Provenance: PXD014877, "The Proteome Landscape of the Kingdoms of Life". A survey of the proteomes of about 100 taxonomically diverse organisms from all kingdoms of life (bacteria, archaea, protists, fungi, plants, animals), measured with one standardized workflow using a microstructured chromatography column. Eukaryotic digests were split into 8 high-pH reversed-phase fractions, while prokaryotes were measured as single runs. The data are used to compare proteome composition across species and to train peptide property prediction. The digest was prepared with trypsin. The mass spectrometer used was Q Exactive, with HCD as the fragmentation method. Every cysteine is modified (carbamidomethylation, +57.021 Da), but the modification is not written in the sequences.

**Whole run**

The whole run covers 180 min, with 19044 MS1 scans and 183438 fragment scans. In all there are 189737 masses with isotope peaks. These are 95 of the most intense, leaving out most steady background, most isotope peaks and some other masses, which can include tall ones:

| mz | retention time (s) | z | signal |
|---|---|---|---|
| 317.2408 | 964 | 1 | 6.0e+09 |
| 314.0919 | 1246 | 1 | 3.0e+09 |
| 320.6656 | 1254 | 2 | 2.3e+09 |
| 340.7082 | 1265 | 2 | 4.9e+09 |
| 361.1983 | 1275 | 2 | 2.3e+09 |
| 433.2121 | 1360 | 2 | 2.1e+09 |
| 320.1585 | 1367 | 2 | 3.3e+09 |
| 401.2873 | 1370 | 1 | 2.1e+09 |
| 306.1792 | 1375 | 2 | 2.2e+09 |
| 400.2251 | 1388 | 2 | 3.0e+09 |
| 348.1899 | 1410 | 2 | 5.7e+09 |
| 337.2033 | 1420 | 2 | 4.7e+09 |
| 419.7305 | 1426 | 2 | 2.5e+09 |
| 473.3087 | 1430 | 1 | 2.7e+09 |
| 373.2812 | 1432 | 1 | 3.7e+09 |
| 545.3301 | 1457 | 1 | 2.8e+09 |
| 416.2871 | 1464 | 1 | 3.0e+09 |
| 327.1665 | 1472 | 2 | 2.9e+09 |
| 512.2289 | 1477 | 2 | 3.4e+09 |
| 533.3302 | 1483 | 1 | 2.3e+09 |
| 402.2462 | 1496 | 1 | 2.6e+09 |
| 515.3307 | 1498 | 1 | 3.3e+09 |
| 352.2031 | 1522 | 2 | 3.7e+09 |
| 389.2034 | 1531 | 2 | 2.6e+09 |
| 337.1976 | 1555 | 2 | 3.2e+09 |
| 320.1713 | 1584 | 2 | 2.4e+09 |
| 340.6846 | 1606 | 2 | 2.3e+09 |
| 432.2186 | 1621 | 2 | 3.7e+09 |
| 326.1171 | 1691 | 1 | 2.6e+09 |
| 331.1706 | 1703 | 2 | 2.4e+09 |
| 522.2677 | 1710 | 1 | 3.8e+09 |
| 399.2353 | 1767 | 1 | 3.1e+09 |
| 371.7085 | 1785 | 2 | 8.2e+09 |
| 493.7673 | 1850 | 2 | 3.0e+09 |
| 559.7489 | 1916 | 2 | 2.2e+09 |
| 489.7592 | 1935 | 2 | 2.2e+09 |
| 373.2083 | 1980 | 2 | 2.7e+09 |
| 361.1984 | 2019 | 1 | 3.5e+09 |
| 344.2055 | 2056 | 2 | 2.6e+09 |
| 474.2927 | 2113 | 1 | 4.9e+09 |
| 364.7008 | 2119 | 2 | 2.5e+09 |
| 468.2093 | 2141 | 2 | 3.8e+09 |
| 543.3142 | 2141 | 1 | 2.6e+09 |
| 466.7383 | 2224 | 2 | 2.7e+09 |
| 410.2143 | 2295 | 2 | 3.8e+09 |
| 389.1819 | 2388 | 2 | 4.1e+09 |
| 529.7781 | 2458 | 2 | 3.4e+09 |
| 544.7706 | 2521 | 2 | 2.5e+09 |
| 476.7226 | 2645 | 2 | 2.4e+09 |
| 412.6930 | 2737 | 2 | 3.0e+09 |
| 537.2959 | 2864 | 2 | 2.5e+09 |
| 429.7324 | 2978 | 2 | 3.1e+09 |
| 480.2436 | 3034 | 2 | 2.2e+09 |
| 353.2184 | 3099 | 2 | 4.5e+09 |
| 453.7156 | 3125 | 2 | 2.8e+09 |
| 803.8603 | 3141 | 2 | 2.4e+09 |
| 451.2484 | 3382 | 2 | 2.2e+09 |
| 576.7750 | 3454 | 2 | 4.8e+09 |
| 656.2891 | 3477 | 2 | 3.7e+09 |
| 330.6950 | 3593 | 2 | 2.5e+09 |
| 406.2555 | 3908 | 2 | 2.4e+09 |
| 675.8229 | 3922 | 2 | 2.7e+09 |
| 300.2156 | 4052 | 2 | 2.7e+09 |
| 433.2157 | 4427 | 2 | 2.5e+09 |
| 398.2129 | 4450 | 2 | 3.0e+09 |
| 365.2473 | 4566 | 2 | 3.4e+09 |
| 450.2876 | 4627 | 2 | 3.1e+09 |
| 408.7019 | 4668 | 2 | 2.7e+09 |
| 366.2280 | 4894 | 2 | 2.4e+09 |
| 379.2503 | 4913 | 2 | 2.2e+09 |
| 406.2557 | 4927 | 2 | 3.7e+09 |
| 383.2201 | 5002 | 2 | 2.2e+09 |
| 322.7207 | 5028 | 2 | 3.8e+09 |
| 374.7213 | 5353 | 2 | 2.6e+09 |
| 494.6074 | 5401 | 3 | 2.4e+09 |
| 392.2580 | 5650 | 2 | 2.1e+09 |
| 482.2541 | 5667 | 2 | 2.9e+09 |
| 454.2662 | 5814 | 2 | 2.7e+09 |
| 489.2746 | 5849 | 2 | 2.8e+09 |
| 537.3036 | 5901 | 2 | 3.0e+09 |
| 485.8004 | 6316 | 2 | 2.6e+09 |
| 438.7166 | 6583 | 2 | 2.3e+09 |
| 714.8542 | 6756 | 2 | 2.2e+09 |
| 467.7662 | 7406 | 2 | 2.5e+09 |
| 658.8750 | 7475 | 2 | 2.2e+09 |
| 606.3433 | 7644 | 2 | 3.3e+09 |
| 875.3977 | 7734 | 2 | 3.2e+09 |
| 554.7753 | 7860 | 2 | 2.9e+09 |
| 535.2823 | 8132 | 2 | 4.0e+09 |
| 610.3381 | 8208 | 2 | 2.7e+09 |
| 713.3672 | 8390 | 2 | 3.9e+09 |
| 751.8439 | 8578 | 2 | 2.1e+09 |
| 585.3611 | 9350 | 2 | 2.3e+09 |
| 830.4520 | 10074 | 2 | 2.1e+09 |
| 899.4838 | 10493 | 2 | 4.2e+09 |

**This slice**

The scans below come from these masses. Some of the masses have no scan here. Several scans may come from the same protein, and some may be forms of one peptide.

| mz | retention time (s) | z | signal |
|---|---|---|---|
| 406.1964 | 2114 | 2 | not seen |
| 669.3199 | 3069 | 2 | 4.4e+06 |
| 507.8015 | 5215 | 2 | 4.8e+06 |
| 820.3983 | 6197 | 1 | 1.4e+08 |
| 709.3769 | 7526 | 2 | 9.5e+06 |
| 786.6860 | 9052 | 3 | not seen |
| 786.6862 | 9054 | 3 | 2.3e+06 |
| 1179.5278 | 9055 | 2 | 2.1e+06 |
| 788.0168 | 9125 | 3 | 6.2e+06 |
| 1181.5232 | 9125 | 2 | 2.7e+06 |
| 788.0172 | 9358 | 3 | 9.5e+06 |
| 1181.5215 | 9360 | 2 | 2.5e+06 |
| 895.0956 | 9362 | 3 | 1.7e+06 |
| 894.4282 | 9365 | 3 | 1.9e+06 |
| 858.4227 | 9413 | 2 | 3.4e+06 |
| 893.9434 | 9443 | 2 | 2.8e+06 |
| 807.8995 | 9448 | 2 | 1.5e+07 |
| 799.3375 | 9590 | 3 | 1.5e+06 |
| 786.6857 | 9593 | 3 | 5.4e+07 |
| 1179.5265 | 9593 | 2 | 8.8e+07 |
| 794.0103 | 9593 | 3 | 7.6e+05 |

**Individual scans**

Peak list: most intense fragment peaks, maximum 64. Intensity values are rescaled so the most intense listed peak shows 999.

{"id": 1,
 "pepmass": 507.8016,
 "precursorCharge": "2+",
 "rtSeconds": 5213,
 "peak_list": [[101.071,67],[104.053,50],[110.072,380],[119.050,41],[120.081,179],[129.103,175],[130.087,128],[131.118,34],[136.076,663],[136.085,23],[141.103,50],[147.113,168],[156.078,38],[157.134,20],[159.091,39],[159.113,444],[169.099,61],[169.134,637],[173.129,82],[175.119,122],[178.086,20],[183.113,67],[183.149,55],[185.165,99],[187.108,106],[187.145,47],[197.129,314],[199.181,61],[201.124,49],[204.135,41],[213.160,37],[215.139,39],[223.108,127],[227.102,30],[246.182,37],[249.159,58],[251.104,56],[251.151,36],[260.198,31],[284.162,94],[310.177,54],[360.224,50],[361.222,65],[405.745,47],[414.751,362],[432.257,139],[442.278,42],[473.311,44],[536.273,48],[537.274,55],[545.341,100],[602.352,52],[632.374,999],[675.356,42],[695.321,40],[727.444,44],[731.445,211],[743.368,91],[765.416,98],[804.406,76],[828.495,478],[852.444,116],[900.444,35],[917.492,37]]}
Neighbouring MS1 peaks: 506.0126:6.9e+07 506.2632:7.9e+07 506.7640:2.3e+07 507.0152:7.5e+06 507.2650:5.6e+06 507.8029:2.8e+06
Best match: SVPVSIAVSR, probability 99%
Source protein: Signal peptidase complex subunit 3 (SPCS3, P28687)
Assignments:
175.119	y1
361.222	y3
432.257	y4
545.341	y5
632.374	y6
731.445	y7
828.495	y8
414.751	y8^2
187.108	b2
284.162	b3
405.745	y8-18^2
169.099	b2-18
159.113	a2

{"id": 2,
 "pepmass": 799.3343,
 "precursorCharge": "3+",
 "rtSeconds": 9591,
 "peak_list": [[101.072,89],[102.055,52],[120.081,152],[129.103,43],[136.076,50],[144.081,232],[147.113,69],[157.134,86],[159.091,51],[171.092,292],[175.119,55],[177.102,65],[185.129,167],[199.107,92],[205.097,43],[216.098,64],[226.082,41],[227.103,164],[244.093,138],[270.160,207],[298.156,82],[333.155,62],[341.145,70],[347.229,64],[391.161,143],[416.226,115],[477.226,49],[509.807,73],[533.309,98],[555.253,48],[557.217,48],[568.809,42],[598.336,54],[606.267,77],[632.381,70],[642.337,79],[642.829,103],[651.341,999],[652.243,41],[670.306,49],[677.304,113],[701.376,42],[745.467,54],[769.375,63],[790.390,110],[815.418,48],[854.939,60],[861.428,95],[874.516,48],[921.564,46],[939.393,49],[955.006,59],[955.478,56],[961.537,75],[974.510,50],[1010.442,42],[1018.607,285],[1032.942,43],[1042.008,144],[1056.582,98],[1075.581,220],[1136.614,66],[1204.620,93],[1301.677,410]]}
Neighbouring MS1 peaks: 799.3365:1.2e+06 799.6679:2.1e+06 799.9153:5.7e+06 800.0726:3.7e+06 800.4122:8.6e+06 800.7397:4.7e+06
Best match: GFQWVTGDTGTDYDNWVPSGR plus a calcium ion in place of two protons (+37.947 Da), site not determined, probability 40%; or something else, probability 60%
Source protein: Thrombomodulin (THBD, A0A8V0Z4G6), if the peptide is right
Assignments:
175.119	y1
416.226	y4
701.376	y6
815.418	y7
939.393	y17^2
205.097	b2
333.155	b3
177.102	a2
101.072	immonium Q
120.081	immonium F
136.076	immonium Y
159.091	immonium W

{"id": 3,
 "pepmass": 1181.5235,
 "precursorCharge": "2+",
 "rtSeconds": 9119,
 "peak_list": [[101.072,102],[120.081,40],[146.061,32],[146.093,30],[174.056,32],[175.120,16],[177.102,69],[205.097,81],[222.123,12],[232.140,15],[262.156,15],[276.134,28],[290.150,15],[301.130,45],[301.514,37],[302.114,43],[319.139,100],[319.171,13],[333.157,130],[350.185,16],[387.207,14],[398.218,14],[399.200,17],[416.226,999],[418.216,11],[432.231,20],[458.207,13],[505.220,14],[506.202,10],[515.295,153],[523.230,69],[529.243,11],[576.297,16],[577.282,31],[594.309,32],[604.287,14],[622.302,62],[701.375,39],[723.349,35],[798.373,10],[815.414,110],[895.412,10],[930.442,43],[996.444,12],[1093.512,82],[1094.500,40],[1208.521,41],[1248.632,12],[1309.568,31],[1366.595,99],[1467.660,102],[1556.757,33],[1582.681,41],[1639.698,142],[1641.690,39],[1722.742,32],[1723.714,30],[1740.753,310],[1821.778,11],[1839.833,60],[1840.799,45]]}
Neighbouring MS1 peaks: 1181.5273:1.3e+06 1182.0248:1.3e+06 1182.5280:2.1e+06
Best match: GFQW[Trp->Kynurenin]VTGDTGTDYDNWVPSGR, probability 90%
Source protein: Thrombomodulin (THBD, A0A8V0Z4G6)
Assignments:
175.120	y1
232.140	y2
319.171	y3
416.226	y4
515.295	y5
701.375	y6
815.414	y7
930.442	y8
1093.512	y9
1208.521	y10
1309.568	y11
1366.595	y12
1467.660	y13
1582.681	y14
1639.698	y15
1740.753	y16
1839.833	y17
205.097	b2
333.157	b3
523.230	b4
622.302	b5
723.349	b6
996.444	b9
398.218	y4-18
399.200	y4-17
1722.742	y16-18
1723.714	y16-17
505.220	b4-18
506.202	b4-17
604.287	b5-18
177.102	a2
594.309	a5
262.156	internal W[Trp->Kynurenin]V-28
276.134	internal FQ
290.150	internal W[Trp->Kynurenin]V
301.130	internal NW
319.139	internal QW[Trp->Kynurenin]
101.072	immonium Q
120.081	immonium F

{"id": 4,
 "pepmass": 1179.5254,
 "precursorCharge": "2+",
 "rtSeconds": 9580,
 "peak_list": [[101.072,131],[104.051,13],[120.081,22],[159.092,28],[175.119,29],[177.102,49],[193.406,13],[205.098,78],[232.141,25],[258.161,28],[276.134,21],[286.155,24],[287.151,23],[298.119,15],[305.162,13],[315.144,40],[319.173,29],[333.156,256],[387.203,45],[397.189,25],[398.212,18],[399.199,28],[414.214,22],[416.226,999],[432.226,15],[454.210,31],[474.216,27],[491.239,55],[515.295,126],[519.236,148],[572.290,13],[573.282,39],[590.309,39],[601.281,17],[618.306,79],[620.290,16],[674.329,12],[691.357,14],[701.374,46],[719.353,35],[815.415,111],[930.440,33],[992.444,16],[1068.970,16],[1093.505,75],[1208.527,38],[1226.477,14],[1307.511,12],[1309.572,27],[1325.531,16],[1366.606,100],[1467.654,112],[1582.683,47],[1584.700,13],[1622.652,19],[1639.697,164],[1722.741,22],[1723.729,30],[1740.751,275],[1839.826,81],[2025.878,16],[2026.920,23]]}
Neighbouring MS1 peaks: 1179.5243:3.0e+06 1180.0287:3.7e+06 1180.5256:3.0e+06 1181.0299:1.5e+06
Compared with scan 3, this peptide measures about 4.00 Da lighter. The peaks in common include scan 3's y10, y11, y12, y13, y14, y15, y16 and y17. Shifted by that mass: that scan's b4 to 519.236, b5 to 618.306, b6 to 719.353, b9 to 992.444.
Best match: GFQWVTGDTGTDYDNWVPSGR, probability 99%
Source protein: Thrombomodulin (THBD, A0A8V0Z4G6)
Assignments:
175.119	y1
232.141	y2
319.173	y3
416.226	y4
515.295	y5
701.374	y6
815.415	y7
930.440	y8
1093.505	y9
1208.527	y10
1309.572	y11
1366.606	y12
1467.654	y13
1582.683	y14
1639.697	y15
1740.751	y16
1839.826	y17
205.098	b2
333.156	b3
519.236	b4
618.306	b5
719.353	b6
992.444	b9
398.212	y4-18
399.199	y4-17
1722.741	y16-18
1723.729	y16-17
1068.970	y19-17^2
315.144	b3-18
601.281	b5-17
177.102	a2
305.162	a3
491.239	a4
590.309	a5
691.357	a6
258.161	internal WV-28
276.134	internal FQ
286.155	internal WV
387.203	internal WVT
414.214	internal QWV
101.072	immonium Q
120.081	immonium F
159.092	immonium W

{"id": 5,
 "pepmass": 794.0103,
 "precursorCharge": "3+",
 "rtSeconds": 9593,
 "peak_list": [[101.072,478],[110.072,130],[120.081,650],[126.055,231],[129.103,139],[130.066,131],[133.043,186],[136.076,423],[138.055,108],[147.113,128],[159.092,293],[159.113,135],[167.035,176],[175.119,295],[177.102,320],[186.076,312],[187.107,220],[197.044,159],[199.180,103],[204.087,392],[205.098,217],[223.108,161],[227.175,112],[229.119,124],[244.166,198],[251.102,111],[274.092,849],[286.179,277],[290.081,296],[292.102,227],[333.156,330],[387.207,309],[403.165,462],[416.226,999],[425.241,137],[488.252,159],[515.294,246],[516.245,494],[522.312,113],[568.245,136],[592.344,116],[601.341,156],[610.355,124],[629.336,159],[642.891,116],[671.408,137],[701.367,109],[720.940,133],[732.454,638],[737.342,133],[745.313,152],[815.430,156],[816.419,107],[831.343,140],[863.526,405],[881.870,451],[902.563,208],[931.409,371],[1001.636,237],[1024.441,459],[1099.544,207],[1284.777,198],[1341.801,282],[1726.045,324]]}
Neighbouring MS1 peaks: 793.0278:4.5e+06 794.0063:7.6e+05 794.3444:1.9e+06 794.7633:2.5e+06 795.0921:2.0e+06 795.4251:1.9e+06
Compared with scan 4, this peptide measures about 21.97 Da heavier. Shared peaks include scan 4's b2, b3, y1, y4, y5 and y6.
Best match: GFQWVTGDTGTDYDNWVPSGR with a sodium ion in place of a proton (+21.982 Da); the site is not settled, probability 90%
Source protein: Thrombomodulin (THBD, A0A8V0Z4G6)
Assignments:
175.119	y1
416.226	y4
515.294	y5
701.367	y6
745.313	y13^2
831.343	y15^2
881.870	y16^2
931.409	y17^2
1024.441	y18^2
205.098	b2
333.156	b3
177.102	a2
101.072	immonium Q
120.081	immonium F
136.076	immonium Y
159.092	immonium W

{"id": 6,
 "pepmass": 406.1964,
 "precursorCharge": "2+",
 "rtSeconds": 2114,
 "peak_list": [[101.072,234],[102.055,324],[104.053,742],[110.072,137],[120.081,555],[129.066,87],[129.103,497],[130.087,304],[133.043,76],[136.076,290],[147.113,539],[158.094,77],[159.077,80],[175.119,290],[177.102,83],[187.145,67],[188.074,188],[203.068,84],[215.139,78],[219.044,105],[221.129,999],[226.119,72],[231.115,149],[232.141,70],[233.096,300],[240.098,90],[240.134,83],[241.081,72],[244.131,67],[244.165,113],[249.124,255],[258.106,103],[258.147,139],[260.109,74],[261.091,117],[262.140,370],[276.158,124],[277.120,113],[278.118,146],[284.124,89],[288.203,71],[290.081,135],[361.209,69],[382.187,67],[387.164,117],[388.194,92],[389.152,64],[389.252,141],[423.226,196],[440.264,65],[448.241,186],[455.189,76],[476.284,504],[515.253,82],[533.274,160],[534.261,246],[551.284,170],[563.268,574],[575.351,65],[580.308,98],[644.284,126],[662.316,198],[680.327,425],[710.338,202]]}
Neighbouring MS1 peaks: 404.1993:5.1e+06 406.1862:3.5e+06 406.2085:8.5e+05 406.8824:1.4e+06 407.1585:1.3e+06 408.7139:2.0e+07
Best match: TFDSVDK, probability 99%
Source protein: Protein capicua homolog (Cic, Q924A2, Mus musculus)
Assignments:
147.113	y1
262.140	y2
361.209	y3
448.241	y4
563.268	y5
710.338	y6
249.124	b2
129.103	y1-18
130.087	y1-17
244.131	y2-18
231.115	b2-18
221.129	a2
120.081	immonium F

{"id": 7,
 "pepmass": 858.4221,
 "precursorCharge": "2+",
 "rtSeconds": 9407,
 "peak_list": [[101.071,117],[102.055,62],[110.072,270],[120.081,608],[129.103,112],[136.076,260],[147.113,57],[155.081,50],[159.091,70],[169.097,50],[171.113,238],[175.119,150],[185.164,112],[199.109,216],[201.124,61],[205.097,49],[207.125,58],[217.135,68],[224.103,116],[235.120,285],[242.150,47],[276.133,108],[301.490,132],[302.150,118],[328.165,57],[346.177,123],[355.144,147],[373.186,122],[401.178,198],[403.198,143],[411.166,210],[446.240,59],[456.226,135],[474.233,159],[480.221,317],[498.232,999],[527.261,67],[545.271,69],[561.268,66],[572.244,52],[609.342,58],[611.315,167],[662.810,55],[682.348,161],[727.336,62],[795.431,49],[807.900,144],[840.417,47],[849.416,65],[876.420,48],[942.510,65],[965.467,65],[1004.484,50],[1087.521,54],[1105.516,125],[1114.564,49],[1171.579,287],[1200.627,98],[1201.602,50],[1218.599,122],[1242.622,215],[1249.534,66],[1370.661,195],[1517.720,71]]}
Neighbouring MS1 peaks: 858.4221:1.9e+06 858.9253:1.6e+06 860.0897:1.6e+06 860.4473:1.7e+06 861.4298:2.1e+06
Best match: TPFGAAGGDFLALPHGST, probability 99%
Source protein: Thrombomodulin (THBD, A0A8V0Z4G6)
Assignments:
401.178	y4
498.232	y5
611.315	y6
682.348	y7
795.431	y8
942.510	y9
1114.564	y11
1171.579	y12
1242.622	y13
1370.661	y15
1517.720	y16
807.900	y17^2
199.109	b2
346.177	b3
403.198	b4
474.233	b5
545.271	b6
1105.516	b12
1218.599	b13
102.055	y1-18
480.221	y5-18
328.165	b3-18
456.226	b5-18
527.261	b6-18
1087.521	b12-18
1200.627	b13-18
171.113	a2
446.240	a5
849.416	precursor-18^2
205.097	internal FG
207.125	internal PH-28
235.120	internal PH
276.133	internal FGA
302.150	internal PFG
373.186	internal PFGA
110.072	immonium H
120.081	immonium F

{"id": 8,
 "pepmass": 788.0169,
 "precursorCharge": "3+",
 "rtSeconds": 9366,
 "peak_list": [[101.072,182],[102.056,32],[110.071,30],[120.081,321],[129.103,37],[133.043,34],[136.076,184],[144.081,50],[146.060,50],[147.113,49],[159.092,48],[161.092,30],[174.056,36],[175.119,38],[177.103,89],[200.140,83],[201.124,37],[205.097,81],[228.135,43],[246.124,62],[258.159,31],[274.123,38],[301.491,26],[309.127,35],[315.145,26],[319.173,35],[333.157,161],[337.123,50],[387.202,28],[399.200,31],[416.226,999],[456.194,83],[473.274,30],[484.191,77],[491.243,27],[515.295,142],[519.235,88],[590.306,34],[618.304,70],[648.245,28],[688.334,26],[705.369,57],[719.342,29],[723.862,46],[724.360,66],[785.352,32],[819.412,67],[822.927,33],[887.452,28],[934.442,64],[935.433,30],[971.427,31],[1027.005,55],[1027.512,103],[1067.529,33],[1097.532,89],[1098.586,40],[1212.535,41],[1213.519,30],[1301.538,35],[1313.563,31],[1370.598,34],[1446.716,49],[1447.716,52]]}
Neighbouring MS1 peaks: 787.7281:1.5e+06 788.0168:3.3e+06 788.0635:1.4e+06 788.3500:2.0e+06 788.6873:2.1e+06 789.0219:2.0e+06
Same neutral mass as scan 3, in a different charge state, but 4 min later. A modification may sit on another residue here, which would move the fragments between the two sites. The peaks in common include that scan's b2, b3, y1, y3, y4 and y5.
Best match: GFQWVTGDTGTDYDNW[Trp->Kynurenin]VPSGR, probability 90%
Source protein: Thrombomodulin (THBD, A0A8V0Z4G6)
Assignments:
175.119	y1
319.173	y3
416.226	y4
515.295	y5
705.369	y6
819.412	y7
934.442	y8
1212.535	y10
1370.598	y12
205.097	b2
333.157	b3
519.235	b4
618.304	b5
399.200	y4-17
315.145	b3-18
177.103	a2
491.243	a4
590.306	a5
201.124	internal VT
387.202	internal WVT
101.072	immonium Q
120.081	immonium F
136.076	immonium Y
159.092	immonium W

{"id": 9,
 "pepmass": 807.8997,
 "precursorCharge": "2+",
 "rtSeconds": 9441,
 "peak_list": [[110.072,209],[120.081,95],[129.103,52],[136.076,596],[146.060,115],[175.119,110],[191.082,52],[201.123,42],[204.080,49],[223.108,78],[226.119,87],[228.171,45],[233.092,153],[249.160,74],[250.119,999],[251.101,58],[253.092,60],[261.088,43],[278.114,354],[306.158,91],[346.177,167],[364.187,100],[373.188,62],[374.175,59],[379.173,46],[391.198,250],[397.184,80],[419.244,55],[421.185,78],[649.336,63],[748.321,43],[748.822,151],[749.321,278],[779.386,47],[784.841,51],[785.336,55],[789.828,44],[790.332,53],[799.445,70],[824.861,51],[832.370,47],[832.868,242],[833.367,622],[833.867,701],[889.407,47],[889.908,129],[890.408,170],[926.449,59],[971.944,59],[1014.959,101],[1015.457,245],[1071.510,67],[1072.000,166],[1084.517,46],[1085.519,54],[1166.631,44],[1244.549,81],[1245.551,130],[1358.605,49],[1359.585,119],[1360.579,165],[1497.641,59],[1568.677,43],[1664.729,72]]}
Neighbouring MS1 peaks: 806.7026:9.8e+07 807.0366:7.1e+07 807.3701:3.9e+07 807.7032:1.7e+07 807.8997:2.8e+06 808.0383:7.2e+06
Best match: TPFGAAGGDFLALPHGS, probability 55%; or RESGVAKANYMTMR at M+1, probability 10%; or something else, probability 35%
Another sequence also explains some of the peaks.
Source protein: Thrombomodulin (THBD, A0A8V0Z4G6), if the peptide is right
Assignments (first sequence):
397.184	y4
346.177	b3
379.173	y4-18
110.072	immonium H
120.081	immonium F

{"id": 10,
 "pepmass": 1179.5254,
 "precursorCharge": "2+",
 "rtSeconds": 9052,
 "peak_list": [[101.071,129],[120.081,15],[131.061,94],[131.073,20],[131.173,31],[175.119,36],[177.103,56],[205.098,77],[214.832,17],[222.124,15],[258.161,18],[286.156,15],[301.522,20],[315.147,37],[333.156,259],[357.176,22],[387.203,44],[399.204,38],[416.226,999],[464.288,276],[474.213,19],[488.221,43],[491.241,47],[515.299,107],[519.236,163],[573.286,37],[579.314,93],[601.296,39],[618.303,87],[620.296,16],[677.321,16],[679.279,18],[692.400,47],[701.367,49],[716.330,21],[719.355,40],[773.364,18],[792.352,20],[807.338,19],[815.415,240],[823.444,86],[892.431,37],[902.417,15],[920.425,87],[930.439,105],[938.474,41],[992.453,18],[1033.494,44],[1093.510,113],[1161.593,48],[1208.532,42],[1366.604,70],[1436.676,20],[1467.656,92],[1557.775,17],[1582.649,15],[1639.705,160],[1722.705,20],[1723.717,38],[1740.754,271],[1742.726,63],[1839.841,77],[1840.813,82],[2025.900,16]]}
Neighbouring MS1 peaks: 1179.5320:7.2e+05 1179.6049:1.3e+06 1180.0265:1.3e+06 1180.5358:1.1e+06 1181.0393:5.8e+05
Same precursor as scan 4, but 9 min earlier. Recurring here: that scan's y8, y9, y10, y12, y13, y15, y16 and y17.
Best match: GFQWVTGDTGTDYDNWVPSGR, probability 99%
Source protein: Thrombomodulin (THBD, A0A8V0Z4G6)
Assignments:
175.119	y1
416.226	y4
515.299	y5
701.367	y6
815.415	y7
930.439	y8
1093.510	y9
1208.532	y10
1366.604	y12
1467.656	y13
1639.705	y15
1740.754	y16
1839.841	y17
920.425	y17^2
2025.900	y18
205.098	b2
333.156	b3
519.236	b4
618.303	b5
719.355	b6
992.453	b9
399.204	y4-17
1723.717	y16-17
315.147	b3-18
177.103	a2
491.241	a4
258.161	internal WV-28
286.156	internal WV
387.203	internal WVT
101.071	immonium Q
120.081	immonium F

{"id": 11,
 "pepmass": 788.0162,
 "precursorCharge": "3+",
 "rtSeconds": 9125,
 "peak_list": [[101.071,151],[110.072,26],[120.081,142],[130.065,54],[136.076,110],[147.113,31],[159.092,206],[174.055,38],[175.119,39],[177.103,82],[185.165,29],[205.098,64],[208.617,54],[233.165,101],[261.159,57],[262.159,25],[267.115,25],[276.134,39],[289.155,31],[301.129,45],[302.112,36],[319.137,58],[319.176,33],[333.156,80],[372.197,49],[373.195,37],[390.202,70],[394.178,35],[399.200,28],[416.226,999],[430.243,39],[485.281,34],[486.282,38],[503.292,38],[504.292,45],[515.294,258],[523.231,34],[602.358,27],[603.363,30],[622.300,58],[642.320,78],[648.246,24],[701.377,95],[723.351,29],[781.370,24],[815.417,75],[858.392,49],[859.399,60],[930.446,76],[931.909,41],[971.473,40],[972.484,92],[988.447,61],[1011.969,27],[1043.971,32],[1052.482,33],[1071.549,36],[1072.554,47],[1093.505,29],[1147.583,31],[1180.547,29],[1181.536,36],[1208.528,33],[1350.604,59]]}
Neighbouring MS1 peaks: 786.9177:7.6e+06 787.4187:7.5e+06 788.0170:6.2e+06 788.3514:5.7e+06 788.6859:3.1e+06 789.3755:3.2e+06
The same precursor as scan 8, but 4 min earlier. A modification may sit on another residue here, which would move the fragments between the two sites. The peaks in common include scan 8's b2, b3, y1, y3, y4 and y5.
Best match: GFQW[Trp->Kynurenin]VTGDTGTDYDNWVPSGR, probability 90%
Source protein: Thrombomodulin (THBD, A0A8V0Z4G6)
Assignments:
175.119	y1
319.176	y3
416.226	y4
208.617	y4^2
515.294	y5
701.377	y6
815.417	y7
930.446	y8
1093.505	y9
1208.528	y10
205.098	b2
333.156	b3
523.231	b4
622.300	b5
723.351	b6
399.200	y4-17
177.103	a2
276.134	internal FQ
301.129	internal NW
101.071	immonium Q
120.081	immonium F
136.076	immonium Y
159.092	immonium W

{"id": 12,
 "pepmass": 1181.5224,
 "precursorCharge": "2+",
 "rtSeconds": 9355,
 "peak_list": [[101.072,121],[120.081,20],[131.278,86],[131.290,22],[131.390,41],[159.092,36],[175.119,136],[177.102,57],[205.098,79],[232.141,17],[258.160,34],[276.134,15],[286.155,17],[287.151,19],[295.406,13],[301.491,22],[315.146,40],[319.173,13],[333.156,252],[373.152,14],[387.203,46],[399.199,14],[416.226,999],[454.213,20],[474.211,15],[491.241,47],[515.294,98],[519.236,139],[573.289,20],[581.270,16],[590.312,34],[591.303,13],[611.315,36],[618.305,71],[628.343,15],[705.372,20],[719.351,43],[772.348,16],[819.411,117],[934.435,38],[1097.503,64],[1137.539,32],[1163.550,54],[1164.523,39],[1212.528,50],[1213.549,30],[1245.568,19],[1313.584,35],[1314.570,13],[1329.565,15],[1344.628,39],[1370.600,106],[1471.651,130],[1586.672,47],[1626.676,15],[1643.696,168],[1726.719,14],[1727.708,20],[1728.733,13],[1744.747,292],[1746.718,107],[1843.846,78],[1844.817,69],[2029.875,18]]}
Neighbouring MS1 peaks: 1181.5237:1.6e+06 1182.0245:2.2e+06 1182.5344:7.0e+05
The same neutral mass as scan 8, at another charge and at about the same time. The peaks in common include that scan's y3, y4, y5, y6, y7, y8, y10 and y12.
Best match: GFQWVTGDTGTDYDNW[Trp->Kynurenin]VPSGR, probability 90%
Source protein: Thrombomodulin (THBD, A0A8V0Z4G6)
Assignments:
175.119	y1
232.141	y2
319.173	y3
416.226	y4
515.294	y5
705.372	y6
819.411	y7
934.435	y8
1097.503	y9
1212.528	y10
1313.584	y11
1370.600	y12
1471.651	y13
1586.672	y14
1643.696	y15
1744.747	y16
2029.875	y18
205.098	b2
333.156	b3
519.236	b4
618.305	b5
719.351	b6
399.199	y4-17
1626.676	y15-17
1726.719	y16-18
1727.708	y16-17
315.146	b3-18
177.102	a2
491.241	a4
590.312	a5
258.160	internal WV-28
276.134	internal FQ
286.155	internal WV
387.203	internal WVT
101.072	immonium Q
120.081	immonium F
159.092	immonium W

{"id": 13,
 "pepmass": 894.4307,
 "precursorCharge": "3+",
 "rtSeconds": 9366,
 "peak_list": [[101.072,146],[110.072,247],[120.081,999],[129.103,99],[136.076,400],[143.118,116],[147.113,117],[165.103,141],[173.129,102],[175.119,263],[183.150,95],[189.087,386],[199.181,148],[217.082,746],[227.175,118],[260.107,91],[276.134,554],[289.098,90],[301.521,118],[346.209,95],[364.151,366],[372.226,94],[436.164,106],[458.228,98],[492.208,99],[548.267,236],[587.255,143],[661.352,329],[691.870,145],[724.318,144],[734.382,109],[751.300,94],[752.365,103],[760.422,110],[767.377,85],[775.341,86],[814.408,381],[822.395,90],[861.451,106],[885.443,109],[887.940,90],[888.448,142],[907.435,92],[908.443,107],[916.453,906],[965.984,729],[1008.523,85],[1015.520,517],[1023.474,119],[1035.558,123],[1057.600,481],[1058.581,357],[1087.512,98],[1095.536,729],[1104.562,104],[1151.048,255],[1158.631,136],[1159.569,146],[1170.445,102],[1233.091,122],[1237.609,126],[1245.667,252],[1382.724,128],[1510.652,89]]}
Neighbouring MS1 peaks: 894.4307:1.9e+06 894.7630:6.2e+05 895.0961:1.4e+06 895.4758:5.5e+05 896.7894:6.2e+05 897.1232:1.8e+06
Best match: SEFQCVVGFGGMHSTPSIVLSDQAK, probability 99%
Source protein: Kelch-like protein 22 (KLHL22, E1BS99)
Assignments:
147.113	y1
346.209	y3
548.267	y5
661.352	y6
760.422	y7
1057.600	y10
1158.631	y11
1245.667	y12
1382.724	y13
691.870	y13^2
814.408	y16^2
887.940	y17^2
916.453	y18^2
965.984	y19^2
1015.520	y20^2
1095.536	y21^2
1159.569	y22^2
1233.091	y23^2
217.082	b2
364.151	b3
492.208	b4
751.300	b6
129.103	y1-18
907.435	y18-18^2
1151.048	y22-17^2
189.087	a2
260.107	internal CV
276.134	internal FQ
289.098	internal QC
436.164	internal FQC
101.072	immonium Q
110.072	immonium H
120.081	immonium F
888.448	y17^2 13C

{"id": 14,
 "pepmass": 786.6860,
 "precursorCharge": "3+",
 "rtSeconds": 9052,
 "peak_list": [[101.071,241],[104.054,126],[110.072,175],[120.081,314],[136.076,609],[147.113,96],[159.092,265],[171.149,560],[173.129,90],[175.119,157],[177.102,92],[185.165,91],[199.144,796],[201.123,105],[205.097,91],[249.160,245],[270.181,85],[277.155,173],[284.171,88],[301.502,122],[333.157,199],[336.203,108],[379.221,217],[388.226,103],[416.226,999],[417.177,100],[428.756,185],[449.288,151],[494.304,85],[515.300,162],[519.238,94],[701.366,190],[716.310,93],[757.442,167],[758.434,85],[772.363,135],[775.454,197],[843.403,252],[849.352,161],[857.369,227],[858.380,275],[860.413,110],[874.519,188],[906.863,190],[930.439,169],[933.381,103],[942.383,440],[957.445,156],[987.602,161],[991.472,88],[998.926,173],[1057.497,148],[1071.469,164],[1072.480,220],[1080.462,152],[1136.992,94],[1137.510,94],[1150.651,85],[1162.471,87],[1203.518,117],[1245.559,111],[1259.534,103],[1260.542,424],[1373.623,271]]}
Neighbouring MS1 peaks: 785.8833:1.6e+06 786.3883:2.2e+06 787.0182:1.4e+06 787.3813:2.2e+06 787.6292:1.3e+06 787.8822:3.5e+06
The same neutral mass as scan 4, in a different charge state, but 9 min earlier. The peaks in common include that scan's b2, b3, b4, y1, y4, y5, y6 and y8.
Best match: GFQWVTGDTGTDYDNWVPSGR, probability 90%
Source protein: Thrombomodulin (THBD, A0A8V0Z4G6)
Assignments:
175.119	y1
416.226	y4
515.300	y5
701.366	y6
930.439	y8
205.097	b2
333.157	b3
519.238	b4
177.102	a2
101.071	immonium Q
120.081	immonium F
136.076	immonium Y
159.092	immonium W
Probable co-eluting peptide: VHVLPQTVLYIADAETFSGHEECHEHK, 4+, precursor 787.38. Ions: y1 147.113, y2 284.171, b3 336.203, b4 449.288, b8 874.519, b9 987.602, y9 1162.471

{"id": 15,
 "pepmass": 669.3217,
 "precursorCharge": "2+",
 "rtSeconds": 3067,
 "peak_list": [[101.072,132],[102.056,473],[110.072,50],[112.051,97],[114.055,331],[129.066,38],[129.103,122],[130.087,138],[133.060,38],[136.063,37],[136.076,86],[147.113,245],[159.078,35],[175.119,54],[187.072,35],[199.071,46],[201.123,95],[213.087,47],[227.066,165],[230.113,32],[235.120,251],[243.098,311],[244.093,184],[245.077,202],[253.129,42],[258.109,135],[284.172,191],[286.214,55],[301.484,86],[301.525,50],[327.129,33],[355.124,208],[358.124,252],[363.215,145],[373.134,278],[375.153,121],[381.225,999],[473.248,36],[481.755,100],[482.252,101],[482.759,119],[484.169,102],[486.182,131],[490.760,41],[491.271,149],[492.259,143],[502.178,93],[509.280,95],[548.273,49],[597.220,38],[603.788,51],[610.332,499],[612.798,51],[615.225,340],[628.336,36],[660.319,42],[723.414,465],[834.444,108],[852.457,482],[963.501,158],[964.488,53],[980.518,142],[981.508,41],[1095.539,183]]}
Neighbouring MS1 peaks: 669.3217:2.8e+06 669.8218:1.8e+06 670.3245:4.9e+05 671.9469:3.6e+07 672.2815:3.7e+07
Best match: [Acetyl]-AEDQELTQPHK, probability 99%
Source protein: Kelch-like protein 22 (KLHL22, E1BS99)
Assignments:
147.113	y1
284.172	y2
381.225	y3
509.280	y4
610.332	y5
723.414	y6
852.457	y7
980.518	y8
490.760	y8^2
1095.539	y9
548.273	y9^2
612.798	y10^2
114.055	b1
243.098	b2
358.124	b3
486.182	b4
615.225	b5
129.103	y1-18
130.087	y1-17
363.215	y3-18
491.271	y4-18
492.259	y4-17
834.444	y7-18
963.501	y8-17
481.755	y8-18^2
482.252	y8-17^2
603.788	y10-18^2
597.220	b5-18
660.319	precursor-18^2
227.066	internal ED-18
230.113	internal TQ
235.120	internal PH
244.093	internal DQ
245.077	internal ED
258.109	internal QE
355.124	internal EDQ-18
373.134	internal EDQ
502.178	internal EDQE
101.072	immonium Q
102.056	immonium E
110.072	immonium H

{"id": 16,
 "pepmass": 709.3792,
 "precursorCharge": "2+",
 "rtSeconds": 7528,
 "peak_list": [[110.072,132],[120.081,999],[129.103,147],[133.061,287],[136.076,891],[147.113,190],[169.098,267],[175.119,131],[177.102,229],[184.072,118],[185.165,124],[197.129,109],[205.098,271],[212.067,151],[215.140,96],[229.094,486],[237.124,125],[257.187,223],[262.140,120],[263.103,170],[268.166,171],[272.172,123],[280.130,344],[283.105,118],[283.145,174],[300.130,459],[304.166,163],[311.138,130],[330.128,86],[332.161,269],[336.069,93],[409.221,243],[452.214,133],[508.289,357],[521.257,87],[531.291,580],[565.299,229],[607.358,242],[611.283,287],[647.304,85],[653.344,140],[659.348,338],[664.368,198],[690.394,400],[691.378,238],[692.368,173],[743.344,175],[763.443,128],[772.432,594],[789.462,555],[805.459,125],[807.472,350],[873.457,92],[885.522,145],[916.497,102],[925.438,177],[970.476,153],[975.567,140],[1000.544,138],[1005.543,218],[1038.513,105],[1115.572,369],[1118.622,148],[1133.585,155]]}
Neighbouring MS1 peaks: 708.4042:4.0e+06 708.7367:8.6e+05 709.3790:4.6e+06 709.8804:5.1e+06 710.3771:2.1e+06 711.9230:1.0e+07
Best match: NNALNQVVLW[Trp->Kynurenin]DK, probability 90%
Source protein: Signal peptidase complex subunit 3 (SPCS3, P28687)
Assignments:
147.113	y1
262.140	y2
452.214	y3
565.299	y4
664.368	y5
763.443	y6
1005.543	y8
1118.622	y9
229.094	b2
300.130	b3
129.103	y1-18
212.067	b2-17
283.105	b3-17

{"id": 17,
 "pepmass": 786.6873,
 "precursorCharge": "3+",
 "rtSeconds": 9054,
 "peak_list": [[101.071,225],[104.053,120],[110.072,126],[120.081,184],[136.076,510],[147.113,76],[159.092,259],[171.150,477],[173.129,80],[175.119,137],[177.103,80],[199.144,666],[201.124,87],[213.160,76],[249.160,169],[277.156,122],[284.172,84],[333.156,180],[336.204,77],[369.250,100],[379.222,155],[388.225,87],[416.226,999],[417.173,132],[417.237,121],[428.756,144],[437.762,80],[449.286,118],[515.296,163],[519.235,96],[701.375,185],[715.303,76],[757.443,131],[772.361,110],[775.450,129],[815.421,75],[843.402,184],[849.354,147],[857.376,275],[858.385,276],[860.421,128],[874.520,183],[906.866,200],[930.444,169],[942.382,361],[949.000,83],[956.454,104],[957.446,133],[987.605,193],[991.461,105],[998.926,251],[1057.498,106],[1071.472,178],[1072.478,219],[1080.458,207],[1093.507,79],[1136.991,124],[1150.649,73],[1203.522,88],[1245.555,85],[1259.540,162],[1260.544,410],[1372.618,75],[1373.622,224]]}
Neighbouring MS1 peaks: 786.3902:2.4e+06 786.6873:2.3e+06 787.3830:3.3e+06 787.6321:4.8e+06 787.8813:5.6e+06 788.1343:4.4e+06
The same neutral mass as scan 4, in a different charge state, but 9 min earlier. Shared peaks include that scan's b4, y1, y4, y5, y6, y7, y8 and y9.
Best match: GFQWVTGDTGTDYDNWVPSGR, probability 90%
Source protein: Thrombomodulin (THBD, A0A8V0Z4G6)
Assignments:
175.119	y1
416.226	y4
515.296	y5
701.375	y6
815.421	y7
930.444	y8
1093.507	y9
333.156	b3
519.235	b4
177.103	a2
101.071	immonium Q
120.081	immonium F
136.076	immonium Y
159.092	immonium W
Probable co-eluting peptide: VHVLPQTVLYIADAETFSGHEECHEHK, 4+, precursor 787.38. Ions: y1 147.113, y2 284.172, b3 336.204, b4 449.286, b7 775.450, b8 874.520, b9 987.605

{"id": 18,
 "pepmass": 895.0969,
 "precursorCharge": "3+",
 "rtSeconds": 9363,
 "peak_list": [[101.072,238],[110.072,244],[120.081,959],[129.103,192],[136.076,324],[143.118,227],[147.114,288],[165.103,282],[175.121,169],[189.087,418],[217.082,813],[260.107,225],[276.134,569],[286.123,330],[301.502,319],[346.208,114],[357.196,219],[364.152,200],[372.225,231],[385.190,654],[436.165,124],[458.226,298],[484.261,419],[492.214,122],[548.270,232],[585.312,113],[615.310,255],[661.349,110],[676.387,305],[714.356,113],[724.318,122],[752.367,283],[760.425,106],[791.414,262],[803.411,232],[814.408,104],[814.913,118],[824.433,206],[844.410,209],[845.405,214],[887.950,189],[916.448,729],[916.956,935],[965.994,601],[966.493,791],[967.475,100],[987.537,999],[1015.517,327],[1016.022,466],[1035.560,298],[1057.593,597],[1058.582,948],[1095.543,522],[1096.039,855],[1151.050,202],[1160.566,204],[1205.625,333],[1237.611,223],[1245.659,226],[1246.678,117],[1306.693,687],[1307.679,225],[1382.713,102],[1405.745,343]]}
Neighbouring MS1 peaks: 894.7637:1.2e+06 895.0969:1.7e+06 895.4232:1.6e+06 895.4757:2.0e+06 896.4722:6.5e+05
Best match: SEFQCVVGFGGMHSTPSIVLSDQAK at M+2, probability 99%
Source protein: Kelch-like protein 22 (KLHL22, E1BS99)
Assignments:
147.114	y1
346.208	y3
548.270	y5
661.349	y6
760.425	y7
1057.593	y10
1245.659	y12
1382.713	y13
814.408	y16^2
887.950	y17^2
916.448	y18^2
965.994	y19^2
1015.517	y20^2
1095.543	y21^2
217.082	b2
364.152	b3
492.214	b4
129.103	y1-18
1151.050	y22-17^2
189.087	a2
436.165	internal FQC
101.072	immonium Q
110.072	immonium H
120.081	immonium F
814.913	y16^2 13C
916.956	y18^2 13C
966.493	y19^2 13C
1016.022	y20^2 13C
1096.039	y21^2 13C

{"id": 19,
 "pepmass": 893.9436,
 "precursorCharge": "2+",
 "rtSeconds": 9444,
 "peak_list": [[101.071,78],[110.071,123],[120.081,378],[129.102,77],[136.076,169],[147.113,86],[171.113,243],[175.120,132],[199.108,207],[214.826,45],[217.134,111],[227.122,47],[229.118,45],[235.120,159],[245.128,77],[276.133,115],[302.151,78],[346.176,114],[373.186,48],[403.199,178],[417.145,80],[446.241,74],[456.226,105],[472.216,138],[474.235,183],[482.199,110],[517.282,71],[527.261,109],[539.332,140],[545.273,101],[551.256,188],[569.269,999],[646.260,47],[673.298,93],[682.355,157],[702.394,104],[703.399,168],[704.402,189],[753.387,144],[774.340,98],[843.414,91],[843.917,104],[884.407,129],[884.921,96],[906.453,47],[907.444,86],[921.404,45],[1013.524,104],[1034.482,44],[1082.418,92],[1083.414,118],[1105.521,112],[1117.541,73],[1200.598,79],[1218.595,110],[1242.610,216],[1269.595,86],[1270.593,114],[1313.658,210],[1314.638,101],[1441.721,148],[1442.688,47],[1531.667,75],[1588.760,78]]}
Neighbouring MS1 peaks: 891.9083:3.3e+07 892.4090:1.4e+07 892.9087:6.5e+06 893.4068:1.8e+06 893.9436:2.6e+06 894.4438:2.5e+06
Relative to scan 7, the neutral mass is about 71.04 Da heavier. Shared peaks include that scan's b2, b3, b4, b5, b6, b12 and b13. Shifted by that mass: that scan's y4 to 472.216 (y5 here), y5 to 569.269 (y6 here), y6 to 682.355 (y7 here), y7 to 753.387 (y8 here), y12 to 1242.610 (y13 here).
Best match: TPFGAAGGDFLALPHGSTA, probability 99%
Source protein: Thrombomodulin (THBD, A0A8V0Z4G6)
Assignments:
472.216	y5
569.269	y6
682.355	y7
753.387	y8
1013.524	y10
1242.610	y13
1313.658	y14
1441.721	y16
1588.760	y17
843.414	y18^2
199.108	b2
346.176	b3
403.199	b4
474.235	b5
545.273	b6
774.340	b9
921.404	b10
1034.482	b11
1105.521	b12
1218.595	b13
551.256	y6-18
456.226	b5-18
527.261	b6-18
1200.598	b13-18
171.113	a2
446.241	a5
884.921	precursor-18^2
217.134	internal PF-28
235.120	internal PH
245.128	internal PF
276.133	internal FGA
302.151	internal PFG
373.186	internal PFGA
110.071	immonium H
120.081	immonium F
843.917	y18^2 13C

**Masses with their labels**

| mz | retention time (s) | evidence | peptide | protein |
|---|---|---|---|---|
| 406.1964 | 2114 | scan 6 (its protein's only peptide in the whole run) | TFDSVDK | Cic (rests on one peptide) |
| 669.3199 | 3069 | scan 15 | [Acetyl]-AEDQELTQPHK | KLHL22 |
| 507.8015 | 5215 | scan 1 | SVPVSIAVSR | SPCS3 |
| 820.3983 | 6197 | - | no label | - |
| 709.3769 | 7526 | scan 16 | NNALNQVVLW[Trp->Kynurenin]DK | SPCS3 |
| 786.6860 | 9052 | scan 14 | GFQWVTGDTGTDYDNWVPSGR | THBD |
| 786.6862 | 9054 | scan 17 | GFQWVTGDTGTDYDNWVPSGR | THBD |
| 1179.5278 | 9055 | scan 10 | GFQWVTGDTGTDYDNWVPSGR | THBD |
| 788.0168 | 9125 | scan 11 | GFQW[Trp->Kynurenin]VTGDTGTDYDNWVPSGR | THBD |
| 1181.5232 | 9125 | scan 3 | GFQW[Trp->Kynurenin]VTGDTGTDYDNWVPSGR | THBD |
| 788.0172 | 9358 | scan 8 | GFQWVTGDTGTDYDNW[Trp->Kynurenin]VPSGR | THBD |
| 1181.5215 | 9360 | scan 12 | GFQWVTGDTGTDYDNW[Trp->Kynurenin]VPSGR | THBD |
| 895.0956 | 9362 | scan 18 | SEFQCVVGFGGMHSTPSIVLSDQAK at M+2 | KLHL22 |
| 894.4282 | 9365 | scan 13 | SEFQCVVGFGGMHSTPSIVLSDQAK | KLHL22 |
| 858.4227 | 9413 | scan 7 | TPFGAAGGDFLALPHGST | THBD |
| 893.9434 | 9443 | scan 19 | TPFGAAGGDFLALPHGSTA | THBD |
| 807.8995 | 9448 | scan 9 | TPFGAAGGDFLALPHGS (uncertain) | THBD, if the peptide is right |
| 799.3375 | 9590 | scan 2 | GFQWVTGDTGTDYDNWVPSGR, carrying a calcium ion in place of two protons (+37.947 Da) at an undetermined site (only a guess) | THBD, if the peptide is right |
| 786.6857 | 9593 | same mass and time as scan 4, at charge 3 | GFQWVTGDTGTDYDNWVPSGR | THBD |
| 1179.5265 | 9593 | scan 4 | GFQWVTGDTGTDYDNWVPSGR | THBD |
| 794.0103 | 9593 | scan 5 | GFQWVTGDTGTDYDNWVPSGR plus a sodium ion in place of a proton (+21.982 Da), site not determined | THBD |

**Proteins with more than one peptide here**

- Scans 1 and 16: 2 peptides of Signal peptidase complex subunit 3 (SPCS3, P28687). These scans cover residues 36-45 and 97-108 of its 180 residues.
- Scans 3, 4, 5, 7, 8, 10, 11, 12, 14, 17 and 19: 3 peptides of Thrombomodulin (THBD, A0A8V0Z4G6). These scans cover residues 107-127 and 179-197 of its 549 residues. Scans 2 and 9 may belong here too.
- Scans 13, 15 and 18: 2 peptides of Kelch-like protein 22 (KLHL22, E1BS99). These scans cover residues 2-12 and 295-319 of its 638 residues.